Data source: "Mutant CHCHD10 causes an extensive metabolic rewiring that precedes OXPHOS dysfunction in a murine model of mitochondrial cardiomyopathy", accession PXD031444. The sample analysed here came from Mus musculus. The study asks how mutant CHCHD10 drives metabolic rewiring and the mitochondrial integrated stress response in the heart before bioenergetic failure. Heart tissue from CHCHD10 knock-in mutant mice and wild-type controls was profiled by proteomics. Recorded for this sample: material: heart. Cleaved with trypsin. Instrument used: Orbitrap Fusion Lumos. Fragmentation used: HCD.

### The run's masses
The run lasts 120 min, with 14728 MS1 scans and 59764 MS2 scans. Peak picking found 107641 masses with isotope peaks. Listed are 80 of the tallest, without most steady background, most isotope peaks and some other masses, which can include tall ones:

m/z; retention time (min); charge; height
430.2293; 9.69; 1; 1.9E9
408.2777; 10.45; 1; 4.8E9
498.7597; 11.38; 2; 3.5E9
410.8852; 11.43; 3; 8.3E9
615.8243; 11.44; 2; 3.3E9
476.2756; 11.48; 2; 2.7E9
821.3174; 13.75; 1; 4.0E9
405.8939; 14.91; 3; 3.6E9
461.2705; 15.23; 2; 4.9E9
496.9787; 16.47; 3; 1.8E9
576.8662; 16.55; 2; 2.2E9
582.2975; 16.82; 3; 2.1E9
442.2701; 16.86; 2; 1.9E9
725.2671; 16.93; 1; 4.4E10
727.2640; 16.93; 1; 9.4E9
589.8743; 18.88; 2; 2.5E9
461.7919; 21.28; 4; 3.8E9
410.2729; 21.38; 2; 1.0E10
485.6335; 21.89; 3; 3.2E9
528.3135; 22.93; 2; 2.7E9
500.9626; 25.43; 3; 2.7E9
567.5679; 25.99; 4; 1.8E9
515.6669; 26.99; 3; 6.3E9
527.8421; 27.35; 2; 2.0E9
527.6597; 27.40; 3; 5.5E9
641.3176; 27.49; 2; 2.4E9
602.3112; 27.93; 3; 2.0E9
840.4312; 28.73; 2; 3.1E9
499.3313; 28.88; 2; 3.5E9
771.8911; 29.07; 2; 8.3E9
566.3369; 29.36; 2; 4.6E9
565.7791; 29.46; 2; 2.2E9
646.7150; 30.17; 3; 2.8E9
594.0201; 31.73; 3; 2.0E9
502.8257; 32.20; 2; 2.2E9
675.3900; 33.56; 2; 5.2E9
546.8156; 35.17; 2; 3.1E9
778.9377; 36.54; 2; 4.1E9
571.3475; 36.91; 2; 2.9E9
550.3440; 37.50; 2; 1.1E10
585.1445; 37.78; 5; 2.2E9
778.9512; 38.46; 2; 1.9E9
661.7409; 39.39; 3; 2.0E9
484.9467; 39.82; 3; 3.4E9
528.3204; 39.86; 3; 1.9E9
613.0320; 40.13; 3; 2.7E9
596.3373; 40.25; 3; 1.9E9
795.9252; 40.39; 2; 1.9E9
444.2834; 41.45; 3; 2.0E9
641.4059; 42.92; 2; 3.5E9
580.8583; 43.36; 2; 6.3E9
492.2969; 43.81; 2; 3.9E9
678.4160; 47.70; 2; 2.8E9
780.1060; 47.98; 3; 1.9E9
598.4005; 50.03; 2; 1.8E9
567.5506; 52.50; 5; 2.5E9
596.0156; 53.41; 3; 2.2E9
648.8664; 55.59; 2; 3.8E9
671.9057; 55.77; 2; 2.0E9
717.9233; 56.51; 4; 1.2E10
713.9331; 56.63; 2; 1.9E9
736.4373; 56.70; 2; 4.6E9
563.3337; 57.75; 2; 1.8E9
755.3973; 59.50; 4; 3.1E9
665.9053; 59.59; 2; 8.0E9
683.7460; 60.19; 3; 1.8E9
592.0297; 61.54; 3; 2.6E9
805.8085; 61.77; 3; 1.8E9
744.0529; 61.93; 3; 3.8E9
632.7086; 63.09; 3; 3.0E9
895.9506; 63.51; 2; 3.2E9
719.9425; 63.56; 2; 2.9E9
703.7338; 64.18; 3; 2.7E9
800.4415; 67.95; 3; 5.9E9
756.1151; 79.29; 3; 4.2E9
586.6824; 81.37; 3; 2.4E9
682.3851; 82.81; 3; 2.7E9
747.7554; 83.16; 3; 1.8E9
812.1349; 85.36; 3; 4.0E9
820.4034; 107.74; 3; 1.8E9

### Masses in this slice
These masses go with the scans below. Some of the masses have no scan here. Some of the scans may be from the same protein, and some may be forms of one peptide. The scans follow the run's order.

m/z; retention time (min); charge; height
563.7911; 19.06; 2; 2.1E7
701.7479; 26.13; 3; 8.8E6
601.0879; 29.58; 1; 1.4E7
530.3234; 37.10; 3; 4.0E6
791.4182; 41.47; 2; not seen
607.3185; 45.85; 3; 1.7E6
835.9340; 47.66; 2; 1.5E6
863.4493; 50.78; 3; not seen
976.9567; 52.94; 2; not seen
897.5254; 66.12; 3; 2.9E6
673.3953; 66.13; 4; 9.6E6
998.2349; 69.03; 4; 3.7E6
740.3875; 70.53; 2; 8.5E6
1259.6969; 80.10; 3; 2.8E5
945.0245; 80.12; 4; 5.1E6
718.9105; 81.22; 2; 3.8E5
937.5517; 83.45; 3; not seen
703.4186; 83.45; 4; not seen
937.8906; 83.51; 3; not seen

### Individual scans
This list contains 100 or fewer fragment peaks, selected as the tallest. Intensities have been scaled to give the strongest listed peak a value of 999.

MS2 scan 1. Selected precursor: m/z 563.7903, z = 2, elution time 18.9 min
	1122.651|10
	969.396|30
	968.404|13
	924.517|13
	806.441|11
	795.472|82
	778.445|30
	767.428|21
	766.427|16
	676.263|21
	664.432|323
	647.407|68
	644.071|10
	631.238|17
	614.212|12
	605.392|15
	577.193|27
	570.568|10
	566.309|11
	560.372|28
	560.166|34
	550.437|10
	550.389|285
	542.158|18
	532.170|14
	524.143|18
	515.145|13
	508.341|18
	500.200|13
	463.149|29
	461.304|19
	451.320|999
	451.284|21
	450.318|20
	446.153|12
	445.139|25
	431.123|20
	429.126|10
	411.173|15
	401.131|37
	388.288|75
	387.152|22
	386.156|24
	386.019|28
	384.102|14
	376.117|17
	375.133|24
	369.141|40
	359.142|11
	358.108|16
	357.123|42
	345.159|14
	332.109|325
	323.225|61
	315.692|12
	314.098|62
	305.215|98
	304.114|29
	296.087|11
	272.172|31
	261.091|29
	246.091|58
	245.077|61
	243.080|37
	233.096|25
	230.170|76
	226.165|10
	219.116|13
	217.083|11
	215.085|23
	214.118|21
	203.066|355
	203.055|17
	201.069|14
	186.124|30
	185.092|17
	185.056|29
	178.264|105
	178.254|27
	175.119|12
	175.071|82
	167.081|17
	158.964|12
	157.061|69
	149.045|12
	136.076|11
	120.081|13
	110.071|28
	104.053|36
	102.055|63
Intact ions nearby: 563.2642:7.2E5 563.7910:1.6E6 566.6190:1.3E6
Labelled peaks:
451.320	y1
550.389	y2
664.432	y3
795.472	y4
924.517	y5
203.066	b2
332.109	b3
463.149	b4
577.193	b5
676.263	b6
647.407	y3-NH3
778.445	y4-NH3
185.056	b2-H2O
314.098	b3-H2O
445.139	b4-H2O
560.166	b5-NH3
175.071	a2
304.114	a3
186.124	internal NV-CO
214.118	internal NV
217.083	internal DE-CO
233.096	internal EM-CO
243.080	internal EM-H2O
245.077	internal DE
246.091	internal MN
261.091	internal EM
345.159	internal MNV
357.123	internal EMN-H2O
358.108	internal DEM-H2O
375.133	internal EMN
376.117	internal DEM
102.055	imm(E)
104.053	imm(M)
305.215	tag ion
Interpretation: SDEMNVK[TMTpro] (95%)
Source protein: Myosin light polypeptide 6 (Myl6, Q60605)

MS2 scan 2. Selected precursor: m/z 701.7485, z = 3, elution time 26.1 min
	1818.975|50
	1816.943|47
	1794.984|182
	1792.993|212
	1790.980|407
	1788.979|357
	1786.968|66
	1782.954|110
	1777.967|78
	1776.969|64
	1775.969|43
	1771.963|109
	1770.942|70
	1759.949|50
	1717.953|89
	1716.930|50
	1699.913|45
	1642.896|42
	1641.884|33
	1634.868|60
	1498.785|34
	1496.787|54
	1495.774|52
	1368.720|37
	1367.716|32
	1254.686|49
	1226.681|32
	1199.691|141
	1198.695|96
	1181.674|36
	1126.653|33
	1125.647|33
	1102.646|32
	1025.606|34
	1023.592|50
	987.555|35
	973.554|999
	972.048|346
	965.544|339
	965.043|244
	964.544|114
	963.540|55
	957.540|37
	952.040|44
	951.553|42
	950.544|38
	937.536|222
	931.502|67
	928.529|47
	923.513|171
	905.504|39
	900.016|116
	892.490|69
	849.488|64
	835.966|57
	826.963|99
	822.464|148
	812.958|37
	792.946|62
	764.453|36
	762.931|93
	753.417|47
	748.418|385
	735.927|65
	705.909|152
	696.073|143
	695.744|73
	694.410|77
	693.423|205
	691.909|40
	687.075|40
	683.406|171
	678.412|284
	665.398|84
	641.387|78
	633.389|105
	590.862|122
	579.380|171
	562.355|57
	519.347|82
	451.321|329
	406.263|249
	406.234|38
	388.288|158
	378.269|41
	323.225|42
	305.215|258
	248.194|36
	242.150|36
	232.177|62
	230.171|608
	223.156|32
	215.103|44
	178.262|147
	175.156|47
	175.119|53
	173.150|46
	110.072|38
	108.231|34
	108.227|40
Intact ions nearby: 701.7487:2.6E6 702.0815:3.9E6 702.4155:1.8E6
Labelled peaks:
451.321	y1
579.380	y2
693.423	y3
822.464	y4
923.513	y5
678.412	y6++
735.927	y7++
792.946	y8++
849.488	y9++
406.263	b1
519.347	b2
633.389	b3
748.418	b4
590.862	b5++
641.387	b6++
705.909	b7++
762.931	b8++
826.963	b9++
562.355	y2-NH3
905.504	y5-H2O
378.269	a1
695.744	prec-H2O+++
696.073	prec-NH3+++
305.215	tag ion
Interpretation: [TMTpro]-TLNDK[TMTpro]TENQK[TMTpro] (99%)
Source protein: Leucine zipper transcription factor-like protein 1 (Lztfl1, Q9JHQ5)

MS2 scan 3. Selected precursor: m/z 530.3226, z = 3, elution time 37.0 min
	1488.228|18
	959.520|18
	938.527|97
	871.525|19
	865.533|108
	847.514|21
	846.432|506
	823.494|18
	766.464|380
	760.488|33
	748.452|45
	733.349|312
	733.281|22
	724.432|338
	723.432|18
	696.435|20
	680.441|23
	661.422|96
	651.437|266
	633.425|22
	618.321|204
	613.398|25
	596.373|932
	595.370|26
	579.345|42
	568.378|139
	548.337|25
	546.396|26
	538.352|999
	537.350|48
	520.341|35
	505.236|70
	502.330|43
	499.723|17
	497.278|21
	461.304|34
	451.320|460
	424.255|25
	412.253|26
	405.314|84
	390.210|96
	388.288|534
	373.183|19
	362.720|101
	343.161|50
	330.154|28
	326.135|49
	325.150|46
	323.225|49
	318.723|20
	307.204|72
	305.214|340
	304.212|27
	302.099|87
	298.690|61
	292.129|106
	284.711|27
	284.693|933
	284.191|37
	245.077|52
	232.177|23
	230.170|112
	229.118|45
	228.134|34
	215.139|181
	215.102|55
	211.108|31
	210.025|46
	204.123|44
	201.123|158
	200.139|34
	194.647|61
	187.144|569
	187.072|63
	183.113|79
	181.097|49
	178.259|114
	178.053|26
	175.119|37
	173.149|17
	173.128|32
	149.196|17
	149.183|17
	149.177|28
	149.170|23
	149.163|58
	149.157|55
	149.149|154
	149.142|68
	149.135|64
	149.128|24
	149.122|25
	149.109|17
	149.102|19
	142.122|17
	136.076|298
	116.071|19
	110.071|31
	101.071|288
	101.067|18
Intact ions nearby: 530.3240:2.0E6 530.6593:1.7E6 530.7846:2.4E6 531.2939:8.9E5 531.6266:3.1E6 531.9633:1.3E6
Labelled peaks:
451.320	y1
538.352	y2
651.437	y3
766.464	y4
865.533	y5
596.373	b2
298.690	b2++
724.432	b3
362.720	b3++
823.494	b4
412.253	b4++
938.527	b5
520.341	y2-H2O
633.425	y3-H2O
748.452	y4-H2O
847.514	y5-H2O
579.345	b2-NH3
405.314	a1
568.378	a2
696.435	a3
343.161	internal QVD
101.071	imm(Q)
136.076	imm(Y)
305.214	tag ion
Interpretation: K[TMTpro]YQVDLSK[TMTpro] (80%); [TMTpro]-KYQVDLSK[TMTpro] (10%)
The site of the modification is ambiguous.
Source protein: Sodium/potassium-transporting ATPase subunit alpha-2 (Atp1a2, Q6PIE5)

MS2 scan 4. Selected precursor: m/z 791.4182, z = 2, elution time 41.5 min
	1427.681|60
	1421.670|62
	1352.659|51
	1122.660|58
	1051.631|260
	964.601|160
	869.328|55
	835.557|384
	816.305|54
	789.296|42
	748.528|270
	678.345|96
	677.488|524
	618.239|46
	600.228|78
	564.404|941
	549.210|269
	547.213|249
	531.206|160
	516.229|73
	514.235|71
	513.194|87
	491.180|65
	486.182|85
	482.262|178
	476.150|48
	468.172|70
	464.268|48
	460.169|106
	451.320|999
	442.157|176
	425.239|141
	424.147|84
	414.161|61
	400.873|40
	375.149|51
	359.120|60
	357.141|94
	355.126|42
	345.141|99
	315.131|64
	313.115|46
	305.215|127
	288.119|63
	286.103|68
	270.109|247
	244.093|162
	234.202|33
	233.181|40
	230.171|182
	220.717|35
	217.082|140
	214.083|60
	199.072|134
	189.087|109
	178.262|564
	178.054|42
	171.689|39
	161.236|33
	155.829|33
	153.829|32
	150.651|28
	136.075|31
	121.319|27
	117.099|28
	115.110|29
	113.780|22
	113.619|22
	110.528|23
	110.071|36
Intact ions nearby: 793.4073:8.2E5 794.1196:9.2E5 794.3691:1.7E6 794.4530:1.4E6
Labelled peaks:
451.320	y1
564.404	y2
677.488	y3
748.528	y4
835.557	y5
964.601	y6
1051.631	y7
1122.660	y8
217.082	b2
288.119	b3
345.141	b4
460.169	b5
531.206	b6
618.239	b7
199.072	b2-H2O
270.109	b3-H2O
442.157	b5-H2O
513.194	b6-H2O
600.228	b7-H2O
816.305	b9-H2O
189.087	a2
244.093	internal AGD
315.131	internal AGDA
375.149	internal ASES
305.215	tag ion
Interpretation: DTAGDASESALLK[TMTpro] (99%)
Source protein: Sodium/potassium-transporting ATPase subunit alpha-2 (Atp1a2, Q6PIE5)

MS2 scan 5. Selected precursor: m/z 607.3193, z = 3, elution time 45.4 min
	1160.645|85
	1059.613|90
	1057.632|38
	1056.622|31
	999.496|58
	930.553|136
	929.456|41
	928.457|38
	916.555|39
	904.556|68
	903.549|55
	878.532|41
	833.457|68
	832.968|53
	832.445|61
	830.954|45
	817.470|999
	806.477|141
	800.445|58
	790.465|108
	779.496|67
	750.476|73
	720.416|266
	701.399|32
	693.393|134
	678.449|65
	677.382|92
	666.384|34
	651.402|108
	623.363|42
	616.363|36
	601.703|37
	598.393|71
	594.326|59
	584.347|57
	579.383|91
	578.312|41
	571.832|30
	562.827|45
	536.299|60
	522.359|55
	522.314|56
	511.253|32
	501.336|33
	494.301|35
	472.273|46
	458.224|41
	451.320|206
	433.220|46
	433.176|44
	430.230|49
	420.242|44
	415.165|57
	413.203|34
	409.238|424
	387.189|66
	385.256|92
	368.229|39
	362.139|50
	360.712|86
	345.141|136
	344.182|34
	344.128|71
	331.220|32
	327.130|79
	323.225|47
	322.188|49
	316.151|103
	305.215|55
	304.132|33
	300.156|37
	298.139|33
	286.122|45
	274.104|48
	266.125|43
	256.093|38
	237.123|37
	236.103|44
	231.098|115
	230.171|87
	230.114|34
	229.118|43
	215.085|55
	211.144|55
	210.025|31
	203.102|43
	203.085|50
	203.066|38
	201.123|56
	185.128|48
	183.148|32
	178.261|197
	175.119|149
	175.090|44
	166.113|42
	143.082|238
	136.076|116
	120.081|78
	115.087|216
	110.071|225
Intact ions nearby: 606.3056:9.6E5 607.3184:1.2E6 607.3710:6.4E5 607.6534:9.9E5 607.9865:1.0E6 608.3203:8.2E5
Labelled peaks: none made
Interpretation: none found

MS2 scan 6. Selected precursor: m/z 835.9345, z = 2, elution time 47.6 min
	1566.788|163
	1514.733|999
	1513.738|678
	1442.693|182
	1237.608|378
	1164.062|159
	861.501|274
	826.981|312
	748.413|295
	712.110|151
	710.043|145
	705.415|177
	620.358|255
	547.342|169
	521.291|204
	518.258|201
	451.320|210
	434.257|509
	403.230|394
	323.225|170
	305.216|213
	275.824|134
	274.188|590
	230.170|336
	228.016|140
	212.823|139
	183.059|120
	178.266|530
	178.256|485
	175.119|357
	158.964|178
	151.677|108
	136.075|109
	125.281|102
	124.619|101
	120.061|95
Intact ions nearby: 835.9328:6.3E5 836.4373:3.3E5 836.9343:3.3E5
Labelled peaks:
175.119	y1
274.188	y2
403.230	y3
518.258	y4
1237.608	y10
434.257	b1
521.291	b2
620.358	b3
748.413	b4
861.501	b5
136.075	imm(Y)
305.216	tag ion
Interpretation: [TMTpro]-ESVQLYEDEVR (99%)
Source protein: Synemin (Synm, Q70IV5)

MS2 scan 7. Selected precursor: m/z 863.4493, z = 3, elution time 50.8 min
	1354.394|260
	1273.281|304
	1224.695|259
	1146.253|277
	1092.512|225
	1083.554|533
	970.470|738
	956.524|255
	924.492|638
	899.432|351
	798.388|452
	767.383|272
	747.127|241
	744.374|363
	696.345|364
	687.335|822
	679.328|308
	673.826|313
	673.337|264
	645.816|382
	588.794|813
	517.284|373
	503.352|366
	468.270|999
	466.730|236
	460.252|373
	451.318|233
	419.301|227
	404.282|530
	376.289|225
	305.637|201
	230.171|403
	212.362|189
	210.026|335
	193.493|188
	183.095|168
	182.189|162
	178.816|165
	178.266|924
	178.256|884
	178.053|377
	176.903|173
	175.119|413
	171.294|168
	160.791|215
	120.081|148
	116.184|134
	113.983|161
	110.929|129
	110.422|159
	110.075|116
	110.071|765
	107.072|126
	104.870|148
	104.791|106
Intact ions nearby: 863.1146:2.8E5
Labelled peaks:
175.119	y1
468.270	y4
798.388	y8
899.432	y9
970.470	y10
1083.554	y11
1092.512	y20++
404.282	b1
503.352	b2
924.492	b5
588.794	b7++
645.816	b8++
696.345	b9++
687.335	b9-H2O++
744.374	b10-NH3++
376.289	a1
110.071	imm(H)
120.081	imm(F)
Interpretation: [TMTpro]-VVC[Carbamidomethyl]FNHDNTLLATGGTDGHVR selected as M+1 (90%)
Source protein: Guanine nucleotide-exchange factor SEC12 (Preb, Q9WUQ2)

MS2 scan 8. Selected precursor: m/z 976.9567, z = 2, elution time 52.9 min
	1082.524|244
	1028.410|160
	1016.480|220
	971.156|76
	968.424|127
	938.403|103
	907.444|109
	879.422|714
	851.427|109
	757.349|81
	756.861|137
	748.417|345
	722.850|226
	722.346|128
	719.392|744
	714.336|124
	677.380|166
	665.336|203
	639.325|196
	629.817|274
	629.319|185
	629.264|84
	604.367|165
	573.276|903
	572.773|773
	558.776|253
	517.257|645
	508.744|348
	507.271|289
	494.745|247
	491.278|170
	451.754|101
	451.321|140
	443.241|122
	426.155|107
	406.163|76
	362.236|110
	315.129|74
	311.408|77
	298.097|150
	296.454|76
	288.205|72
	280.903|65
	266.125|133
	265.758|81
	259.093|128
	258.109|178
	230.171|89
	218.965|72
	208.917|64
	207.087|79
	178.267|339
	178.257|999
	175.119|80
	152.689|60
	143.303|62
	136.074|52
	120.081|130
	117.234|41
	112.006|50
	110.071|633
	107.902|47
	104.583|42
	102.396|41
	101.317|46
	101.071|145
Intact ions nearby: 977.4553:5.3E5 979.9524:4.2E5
Labelled peaks:
362.236	b1
491.278	b2
604.367	b3
719.392	b4
879.422	b5
1016.480	b6
572.773	b7++
629.319	b8++
722.346	b10++
258.109	y2-H2O
259.093	y2-NH3
406.163	y3-NH3
756.861	b11-H2O++
757.349	b11-NH3++
851.427	a5
426.155	internal C[Carbamidomethyl]HQ
101.071	imm(Q)
110.071	imm(H)
120.081	imm(F)
573.276	b7++ 13C
629.817	b8++ 13C
Interpretation: [TMTpro]-GELDC[Carbamidomethyl]HQLADSFQE (85%)
Source protein: Insulin-like growth factor-binding protein 4 (Igfbp4, P47879)

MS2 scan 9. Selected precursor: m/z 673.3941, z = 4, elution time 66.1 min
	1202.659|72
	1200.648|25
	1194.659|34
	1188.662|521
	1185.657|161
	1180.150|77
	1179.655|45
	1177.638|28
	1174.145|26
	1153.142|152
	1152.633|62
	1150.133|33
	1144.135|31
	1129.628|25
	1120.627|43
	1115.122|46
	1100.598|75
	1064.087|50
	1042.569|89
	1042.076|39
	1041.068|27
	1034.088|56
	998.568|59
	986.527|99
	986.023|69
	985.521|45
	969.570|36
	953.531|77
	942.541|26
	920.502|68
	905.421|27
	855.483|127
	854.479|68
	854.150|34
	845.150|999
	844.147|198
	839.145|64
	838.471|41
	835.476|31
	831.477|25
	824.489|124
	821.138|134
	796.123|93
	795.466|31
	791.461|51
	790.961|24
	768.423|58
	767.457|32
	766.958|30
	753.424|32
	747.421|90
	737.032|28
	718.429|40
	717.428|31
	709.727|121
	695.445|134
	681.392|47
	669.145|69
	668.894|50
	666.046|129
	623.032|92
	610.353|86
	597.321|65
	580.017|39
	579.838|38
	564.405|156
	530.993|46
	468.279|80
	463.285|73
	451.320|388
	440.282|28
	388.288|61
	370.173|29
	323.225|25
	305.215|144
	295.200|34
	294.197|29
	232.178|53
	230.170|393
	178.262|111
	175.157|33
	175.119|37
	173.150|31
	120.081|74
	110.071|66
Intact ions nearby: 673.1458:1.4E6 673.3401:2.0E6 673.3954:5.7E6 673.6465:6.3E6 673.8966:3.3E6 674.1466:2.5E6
Labelled peaks:
451.320	y1
564.405	y2
695.445	y3
824.489	y4
953.531	y5
1100.598	y6
766.958	y7++
831.477	y8++
468.279	b1
597.321	b2
579.838	b4++
530.993	b5+++
580.017	b6+++
623.032	b7+++
998.568	b8++
666.046	b8+++
1064.087	b9++
709.727	b9+++
1120.627	b10++
747.421	b10+++
440.282	a1
668.894	prec-H2O++++
669.145	prec-NH3++++
120.081	imm(F)
305.215	tag ion
767.457	y7++ 13C
Interpretation: [TMTpro]-YEK[TMTpro]EK[TMTpro]FEEMIK[TMTpro] (99%)
Source protein: T-complex protein 1 subunit epsilon (Cct5, P80316)

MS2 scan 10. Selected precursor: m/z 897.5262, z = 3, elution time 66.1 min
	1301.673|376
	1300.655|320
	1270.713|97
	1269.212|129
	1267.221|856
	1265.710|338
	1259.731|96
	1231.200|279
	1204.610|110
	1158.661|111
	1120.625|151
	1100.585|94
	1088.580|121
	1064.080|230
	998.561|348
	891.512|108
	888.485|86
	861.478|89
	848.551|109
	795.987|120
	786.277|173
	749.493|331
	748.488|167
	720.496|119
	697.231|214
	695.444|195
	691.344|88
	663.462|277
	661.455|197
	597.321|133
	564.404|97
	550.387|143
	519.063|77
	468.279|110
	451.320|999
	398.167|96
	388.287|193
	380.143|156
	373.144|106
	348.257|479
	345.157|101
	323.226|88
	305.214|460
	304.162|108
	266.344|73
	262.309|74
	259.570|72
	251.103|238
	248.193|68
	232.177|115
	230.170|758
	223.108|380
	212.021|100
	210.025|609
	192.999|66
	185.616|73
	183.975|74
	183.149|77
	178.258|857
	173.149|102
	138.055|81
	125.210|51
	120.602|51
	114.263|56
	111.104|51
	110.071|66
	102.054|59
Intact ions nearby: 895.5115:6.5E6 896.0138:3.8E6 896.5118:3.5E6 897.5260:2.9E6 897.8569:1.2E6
Same neutral mass as scan 9, in a different charge state and at about the same time. The peaks in common include scan 9's b2, b8++, b9++, b10++, y1, y2, y3 and y6.
Labelled peaks:
451.320	y1
564.404	y2
695.444	y3
1100.585	y6
468.279	b1
597.321	b2
1158.661	b4
795.987	b5++
998.561	b8++
1064.080	b9++
1120.625	b10++
891.512	prec-H2O+++
102.054	imm(E)
305.214	tag ion
Interpretation: [TMTpro]-YEK[TMTpro]EK[TMTpro]FEEMIK[TMTpro] (99%)
Source protein: T-complex protein 1 subunit epsilon (Cct5, P80316)

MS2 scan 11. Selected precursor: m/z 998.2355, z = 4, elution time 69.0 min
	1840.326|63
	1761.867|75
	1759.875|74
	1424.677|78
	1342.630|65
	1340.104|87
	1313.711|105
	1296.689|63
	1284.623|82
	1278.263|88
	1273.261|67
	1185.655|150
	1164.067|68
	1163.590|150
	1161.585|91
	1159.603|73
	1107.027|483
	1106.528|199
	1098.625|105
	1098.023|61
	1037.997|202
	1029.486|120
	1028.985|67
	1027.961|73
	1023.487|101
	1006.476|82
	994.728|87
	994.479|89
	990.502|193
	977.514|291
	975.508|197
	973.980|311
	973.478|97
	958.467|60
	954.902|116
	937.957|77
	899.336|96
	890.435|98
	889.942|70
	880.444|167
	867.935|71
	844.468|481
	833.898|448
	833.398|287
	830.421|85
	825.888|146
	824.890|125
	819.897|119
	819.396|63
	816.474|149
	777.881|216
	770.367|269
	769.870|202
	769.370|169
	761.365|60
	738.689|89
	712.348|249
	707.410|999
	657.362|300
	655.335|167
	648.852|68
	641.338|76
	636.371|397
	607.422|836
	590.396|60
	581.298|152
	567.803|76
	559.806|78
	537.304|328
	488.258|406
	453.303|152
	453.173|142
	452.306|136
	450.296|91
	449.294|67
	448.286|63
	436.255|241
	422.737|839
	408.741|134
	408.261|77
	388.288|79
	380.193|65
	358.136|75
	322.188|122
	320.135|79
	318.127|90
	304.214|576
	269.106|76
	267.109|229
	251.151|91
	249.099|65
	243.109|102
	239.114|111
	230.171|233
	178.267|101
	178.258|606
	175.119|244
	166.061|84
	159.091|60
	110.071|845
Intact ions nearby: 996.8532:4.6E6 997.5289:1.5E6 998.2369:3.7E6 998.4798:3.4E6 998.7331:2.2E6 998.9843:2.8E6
Labelled peaks:
175.119	y1
607.422	y2
304.214	y2++
1098.625	y7
1185.655	y8
1313.711	y9
657.362	y9++
1759.875	y13
880.444	y13++
937.957	y14++
973.478	y15++
1037.997	y16++
1106.528	y17++
436.255	b1
537.304	b2
636.371	b3
707.410	b4
844.468	b5
422.737	b5++
975.508	b6
488.258	b6++
1161.585	b7
581.298	b7++
712.348	b9++
769.370	b10++
833.398	b11++
889.942	b12++
958.467	b13++
590.396	y2-NH3
1296.689	y9-NH3
648.852	y9-NH3++
1028.985	y16-H2O++
1029.486	y16-NH3++
1098.023	y17-NH3++
824.890	b11-NH3++
408.261	a1
816.474	a5
239.114	internal HE-CO
243.109	internal NQ
249.099	internal HE-H2O
251.151	internal IH
267.109	internal HE
269.106	internal HM
318.127	internal MW
358.136	internal DNQ
380.193	internal IHE
453.173	internal HEAD
110.071	imm(H)
159.091	imm(W)
769.870	b10++ 13C
770.367	b10++ 13C2
833.898	b11++ 13C
1107.027	y17++ 13C
Interpretation: [TMTpro]-MTVAHMWFDNQIHEADTTEDQSGATFDK[TMTpro]R (99%)
Source protein: Sodium/potassium-transporting ATPase subunit alpha-2 (Atp1a2, Q6PIE5)

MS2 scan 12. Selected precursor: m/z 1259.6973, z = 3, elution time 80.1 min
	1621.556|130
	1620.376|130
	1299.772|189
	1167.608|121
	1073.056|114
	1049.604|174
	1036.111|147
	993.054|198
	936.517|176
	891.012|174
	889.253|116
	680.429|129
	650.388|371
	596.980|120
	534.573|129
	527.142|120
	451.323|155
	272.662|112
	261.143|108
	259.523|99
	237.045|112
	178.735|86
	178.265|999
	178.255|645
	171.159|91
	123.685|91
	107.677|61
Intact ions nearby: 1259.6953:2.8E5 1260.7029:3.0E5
Labelled peaks:
451.323	y1
680.429	y3
1167.608	y7
1299.772	b6
650.388	b6++
936.517	b11++
993.054	b12++
1049.604	b13++
Interpretation: [TMTpro]-VNK[TMTpro]HPDPTTLC[Carbamidomethyl]LIAAEAGLTEEQTQK[TMTpro] (90%)
Source protein: Homeodomain-only protein (Hopx, Q8R1H0)

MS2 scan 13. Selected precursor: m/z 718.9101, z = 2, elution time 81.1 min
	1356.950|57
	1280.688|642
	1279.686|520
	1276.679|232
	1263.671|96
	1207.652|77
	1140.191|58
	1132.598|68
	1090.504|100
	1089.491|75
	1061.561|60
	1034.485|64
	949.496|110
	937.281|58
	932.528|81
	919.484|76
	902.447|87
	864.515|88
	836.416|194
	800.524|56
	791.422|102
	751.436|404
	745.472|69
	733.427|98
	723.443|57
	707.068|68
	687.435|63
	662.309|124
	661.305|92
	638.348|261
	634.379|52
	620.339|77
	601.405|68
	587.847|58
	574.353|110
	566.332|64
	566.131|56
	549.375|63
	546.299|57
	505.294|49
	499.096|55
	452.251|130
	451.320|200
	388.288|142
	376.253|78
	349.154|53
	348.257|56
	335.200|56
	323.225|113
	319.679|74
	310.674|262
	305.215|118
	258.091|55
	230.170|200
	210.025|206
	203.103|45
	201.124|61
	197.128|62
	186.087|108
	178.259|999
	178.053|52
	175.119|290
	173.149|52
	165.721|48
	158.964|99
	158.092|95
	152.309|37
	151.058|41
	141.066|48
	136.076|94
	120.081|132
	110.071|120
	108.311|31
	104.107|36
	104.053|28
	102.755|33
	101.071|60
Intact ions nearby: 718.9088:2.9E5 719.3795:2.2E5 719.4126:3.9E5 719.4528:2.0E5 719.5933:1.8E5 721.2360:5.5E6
Labelled peaks:
175.119	y1
601.405	y5
932.528	y8
1061.561	y9
376.253	b1
505.294	b2
836.416	b5
949.496	b6
158.092	y1-NH3
348.257	a1
104.053	imm(M)
305.215	tag ion
Interpretation: [TMTpro]-AEAMEILLSR (60%)
Source protein: Spermatogenesis-associated serine-rich protein 2 (Spats2, Q8K1N4), if the peptide is right

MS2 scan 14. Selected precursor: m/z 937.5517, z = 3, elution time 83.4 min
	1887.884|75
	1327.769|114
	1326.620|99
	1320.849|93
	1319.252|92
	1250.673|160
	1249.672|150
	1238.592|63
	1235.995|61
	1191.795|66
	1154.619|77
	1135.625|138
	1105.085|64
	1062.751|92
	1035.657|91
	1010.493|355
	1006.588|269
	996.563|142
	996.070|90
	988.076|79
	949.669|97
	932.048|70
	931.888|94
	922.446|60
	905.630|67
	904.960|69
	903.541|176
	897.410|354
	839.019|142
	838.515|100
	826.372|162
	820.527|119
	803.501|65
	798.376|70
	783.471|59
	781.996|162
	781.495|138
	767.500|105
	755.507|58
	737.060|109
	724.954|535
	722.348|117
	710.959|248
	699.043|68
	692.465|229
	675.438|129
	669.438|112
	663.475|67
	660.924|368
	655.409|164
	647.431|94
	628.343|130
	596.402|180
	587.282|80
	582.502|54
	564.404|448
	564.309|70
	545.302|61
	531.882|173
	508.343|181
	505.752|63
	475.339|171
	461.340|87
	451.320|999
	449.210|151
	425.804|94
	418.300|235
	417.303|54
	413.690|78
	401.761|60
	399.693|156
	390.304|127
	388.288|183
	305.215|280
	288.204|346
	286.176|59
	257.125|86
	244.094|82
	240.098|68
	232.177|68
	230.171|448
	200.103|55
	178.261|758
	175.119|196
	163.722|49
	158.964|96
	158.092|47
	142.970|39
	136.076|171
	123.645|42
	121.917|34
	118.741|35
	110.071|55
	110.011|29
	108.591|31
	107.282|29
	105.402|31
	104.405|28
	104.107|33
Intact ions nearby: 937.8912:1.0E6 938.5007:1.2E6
Labelled peaks:
451.320	y1
564.404	y2
692.465	y3
820.527	y4
1006.588	y6
1135.625	y7
1249.672	y8
418.300	b1
425.804	b2++
949.669	b3
475.339	b3++
1062.751	b4
531.882	b4++
1191.795	b5
596.402	b5++
1320.849	b6
660.924	b6++
724.954	b7++
781.495	b8++
838.515	b9++
996.070	b12++
675.438	y3-NH3
803.501	y4-NH3
390.304	a1
931.888	prec-NH3+++
305.215	tag ion
781.996	b8++ 13C
839.019	b9++ 13C
996.563	b12++ 13C
1250.673	y8 13C
Interpretation: [TMTpro]-IK[TMTpro]VLEEQINEGEQQLK[TMTpro] (99%)
Source protein: Sorting nexin-4 (Snx4, Q91YJ2)

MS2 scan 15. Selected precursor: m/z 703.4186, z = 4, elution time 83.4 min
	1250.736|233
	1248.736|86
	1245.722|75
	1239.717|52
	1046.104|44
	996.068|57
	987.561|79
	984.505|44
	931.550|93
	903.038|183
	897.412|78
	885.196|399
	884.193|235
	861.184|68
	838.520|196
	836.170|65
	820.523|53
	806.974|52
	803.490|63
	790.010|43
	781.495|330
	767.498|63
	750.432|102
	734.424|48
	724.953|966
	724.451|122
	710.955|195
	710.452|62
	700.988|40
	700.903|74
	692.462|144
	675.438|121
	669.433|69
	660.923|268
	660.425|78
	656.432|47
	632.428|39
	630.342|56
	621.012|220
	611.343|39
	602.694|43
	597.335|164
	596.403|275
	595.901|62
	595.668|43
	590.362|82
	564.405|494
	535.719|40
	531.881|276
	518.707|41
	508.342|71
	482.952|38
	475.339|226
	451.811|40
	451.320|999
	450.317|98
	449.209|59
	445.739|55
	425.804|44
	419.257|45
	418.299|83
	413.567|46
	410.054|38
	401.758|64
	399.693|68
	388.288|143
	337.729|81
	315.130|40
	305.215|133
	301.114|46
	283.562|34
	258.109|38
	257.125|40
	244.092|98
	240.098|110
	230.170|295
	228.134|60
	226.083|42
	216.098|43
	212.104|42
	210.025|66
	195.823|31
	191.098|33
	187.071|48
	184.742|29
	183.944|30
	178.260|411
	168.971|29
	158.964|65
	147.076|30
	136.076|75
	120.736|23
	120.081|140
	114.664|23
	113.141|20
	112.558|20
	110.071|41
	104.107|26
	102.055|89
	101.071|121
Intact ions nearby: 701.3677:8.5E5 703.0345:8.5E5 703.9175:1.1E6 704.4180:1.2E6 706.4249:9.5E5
Same neutral mass as scan 14, at another charge and at about the same time. Recurring here: that scan's b7++, b8++, b9++, b12++, y1, y2, y3 and y4.
Labelled peaks:
451.320	y1
564.405	y2
692.462	y3
820.523	y4
418.299	b1
425.804	b2++
475.339	b3++
531.881	b4++
596.403	b5++
660.923	b6++
724.953	b7++
781.495	b8++
838.520	b9++
903.038	b10++
931.550	b11++
996.068	b12++
675.438	y3-NH3
803.490	y4-NH3
987.561	b12-NH3++
187.071	internal EG
216.098	internal NE-CO
226.083	internal NE-H2O
228.134	internal IN
240.098	internal EQ-H2O
244.092	internal NE
257.125	internal QQ
258.109	internal EQ
301.114	internal NEG
315.130	internal GEQ
101.071	imm(Q)
102.055	imm(E)
305.215	tag ion
Interpretation: [TMTpro]-IK[TMTpro]VLEEQINEGEQQLK[TMTpro] (99%)
Source protein: Sorting nexin-4 (Snx4, Q91YJ2)

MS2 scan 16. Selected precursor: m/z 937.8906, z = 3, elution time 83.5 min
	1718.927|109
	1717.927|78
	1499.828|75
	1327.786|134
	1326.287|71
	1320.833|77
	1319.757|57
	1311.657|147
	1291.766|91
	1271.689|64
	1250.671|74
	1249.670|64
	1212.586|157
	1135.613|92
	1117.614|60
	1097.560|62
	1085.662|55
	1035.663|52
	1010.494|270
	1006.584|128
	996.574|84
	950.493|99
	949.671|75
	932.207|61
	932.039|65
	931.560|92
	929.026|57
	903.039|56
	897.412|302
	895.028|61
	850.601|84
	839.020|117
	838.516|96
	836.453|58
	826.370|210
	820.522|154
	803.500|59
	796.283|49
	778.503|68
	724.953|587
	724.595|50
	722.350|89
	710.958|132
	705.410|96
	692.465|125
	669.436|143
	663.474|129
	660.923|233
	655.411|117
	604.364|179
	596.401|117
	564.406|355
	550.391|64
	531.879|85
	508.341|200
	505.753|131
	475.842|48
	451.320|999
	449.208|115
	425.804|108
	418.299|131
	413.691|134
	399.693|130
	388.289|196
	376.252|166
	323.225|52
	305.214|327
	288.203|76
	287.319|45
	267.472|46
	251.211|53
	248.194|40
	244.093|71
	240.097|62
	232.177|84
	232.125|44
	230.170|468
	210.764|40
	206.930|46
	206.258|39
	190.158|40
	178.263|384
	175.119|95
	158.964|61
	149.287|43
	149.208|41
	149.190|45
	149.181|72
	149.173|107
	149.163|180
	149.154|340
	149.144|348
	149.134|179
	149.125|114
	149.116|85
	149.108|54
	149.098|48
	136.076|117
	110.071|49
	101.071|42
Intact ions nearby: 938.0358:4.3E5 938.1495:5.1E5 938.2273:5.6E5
Labelled peaks:
451.320	y1
564.406	y2
692.465	y3
820.522	y4
1006.584	y6
1249.670	y8
418.299	b1
850.601	b2
425.804	b2++
949.671	b3
531.879	b4++
596.401	b5++
1320.833	b6
660.923	b6++
724.953	b7++
838.516	b9++
903.039	b10++
803.500	y4-NH3
1117.614	y7-H2O
101.071	imm(Q)
305.214	tag ion
839.020	b9++ 13C
1250.671	y8 13C
Interpretation: [TMTpro]-IK[TMTpro]VLEEQINEGEQQLK[TMTpro] selected as M+1 (99%)
Source protein: Sorting nexin-4 (Snx4, Q91YJ2)

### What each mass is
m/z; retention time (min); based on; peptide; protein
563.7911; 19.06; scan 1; SDEMNVK[TMTpro]; Myl6
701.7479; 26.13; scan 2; [TMTpro]-TLNDK[TMTpro]TENQK[TMTpro]; Lztfl1
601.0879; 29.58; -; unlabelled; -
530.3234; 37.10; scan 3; K[TMTpro]YQVDLSK[TMTpro] (site uncertain); Atp1a2
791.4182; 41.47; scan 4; DTAGDASESALLK[TMTpro]; Atp1a2
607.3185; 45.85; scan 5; unlabelled; -
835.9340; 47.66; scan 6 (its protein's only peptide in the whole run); [TMTpro]-ESVQLYEDEVR; Synm (rests on one peptide)
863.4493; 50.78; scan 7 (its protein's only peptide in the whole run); [TMTpro]-VVC[Carbamidomethyl]FNHDNTLLATGGTDGHVR selected as M+1; Preb (rests on one peptide)
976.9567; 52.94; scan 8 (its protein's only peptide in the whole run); [TMTpro]-GELDC[Carbamidomethyl]HQLADSFQE; Igfbp4 (rests on one peptide)
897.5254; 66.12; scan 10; [TMTpro]-YEK[TMTpro]EK[TMTpro]FEEMIK[TMTpro]; Cct5
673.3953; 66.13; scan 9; [TMTpro]-YEK[TMTpro]EK[TMTpro]FEEMIK[TMTpro]; Cct5
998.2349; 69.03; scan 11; [TMTpro]-MTVAHMWFDNQIHEADTTEDQSGATFDK[TMTpro]R; Atp1a2
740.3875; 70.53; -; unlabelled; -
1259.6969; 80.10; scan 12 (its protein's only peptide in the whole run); [TMTpro]-VNK[TMTpro]HPDPTTLC[Carbamidomethyl]LIAAEAGLTEEQTQK[TMTpro]; Hopx (rests on one peptide)
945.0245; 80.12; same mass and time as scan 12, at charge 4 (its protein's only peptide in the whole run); [TMTpro]-VNK[TMTpro]HPDPTTLC[Carbamidomethyl]LIAAEAGLTEEQTQK[TMTpro]; Hopx (rests on one peptide)
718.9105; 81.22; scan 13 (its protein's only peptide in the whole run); [TMTpro]-AEAMEILLSR (uncertain); Spats2, if the peptide is right (rests on one peptide)
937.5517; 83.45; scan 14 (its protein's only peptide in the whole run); [TMTpro]-IK[TMTpro]VLEEQINEGEQQLK[TMTpro]; Snx4 (rests on one peptide)
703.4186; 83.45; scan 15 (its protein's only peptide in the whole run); [TMTpro]-IK[TMTpro]VLEEQINEGEQQLK[TMTpro]; Snx4 (rests on one peptide)
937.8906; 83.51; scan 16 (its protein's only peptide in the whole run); [TMTpro]-IK[TMTpro]VLEEQINEGEQQLK[TMTpro] selected as M+1; Snx4 (rests on one peptide)

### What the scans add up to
- Scans 3, 4 and 11: 3 peptides of Sodium/potassium-transporting ATPase subunit alpha-2 (Atp1a2, Q6PIE5). These scans cover residues 52-59, 384-412 and 444-456 of its 1020 residues.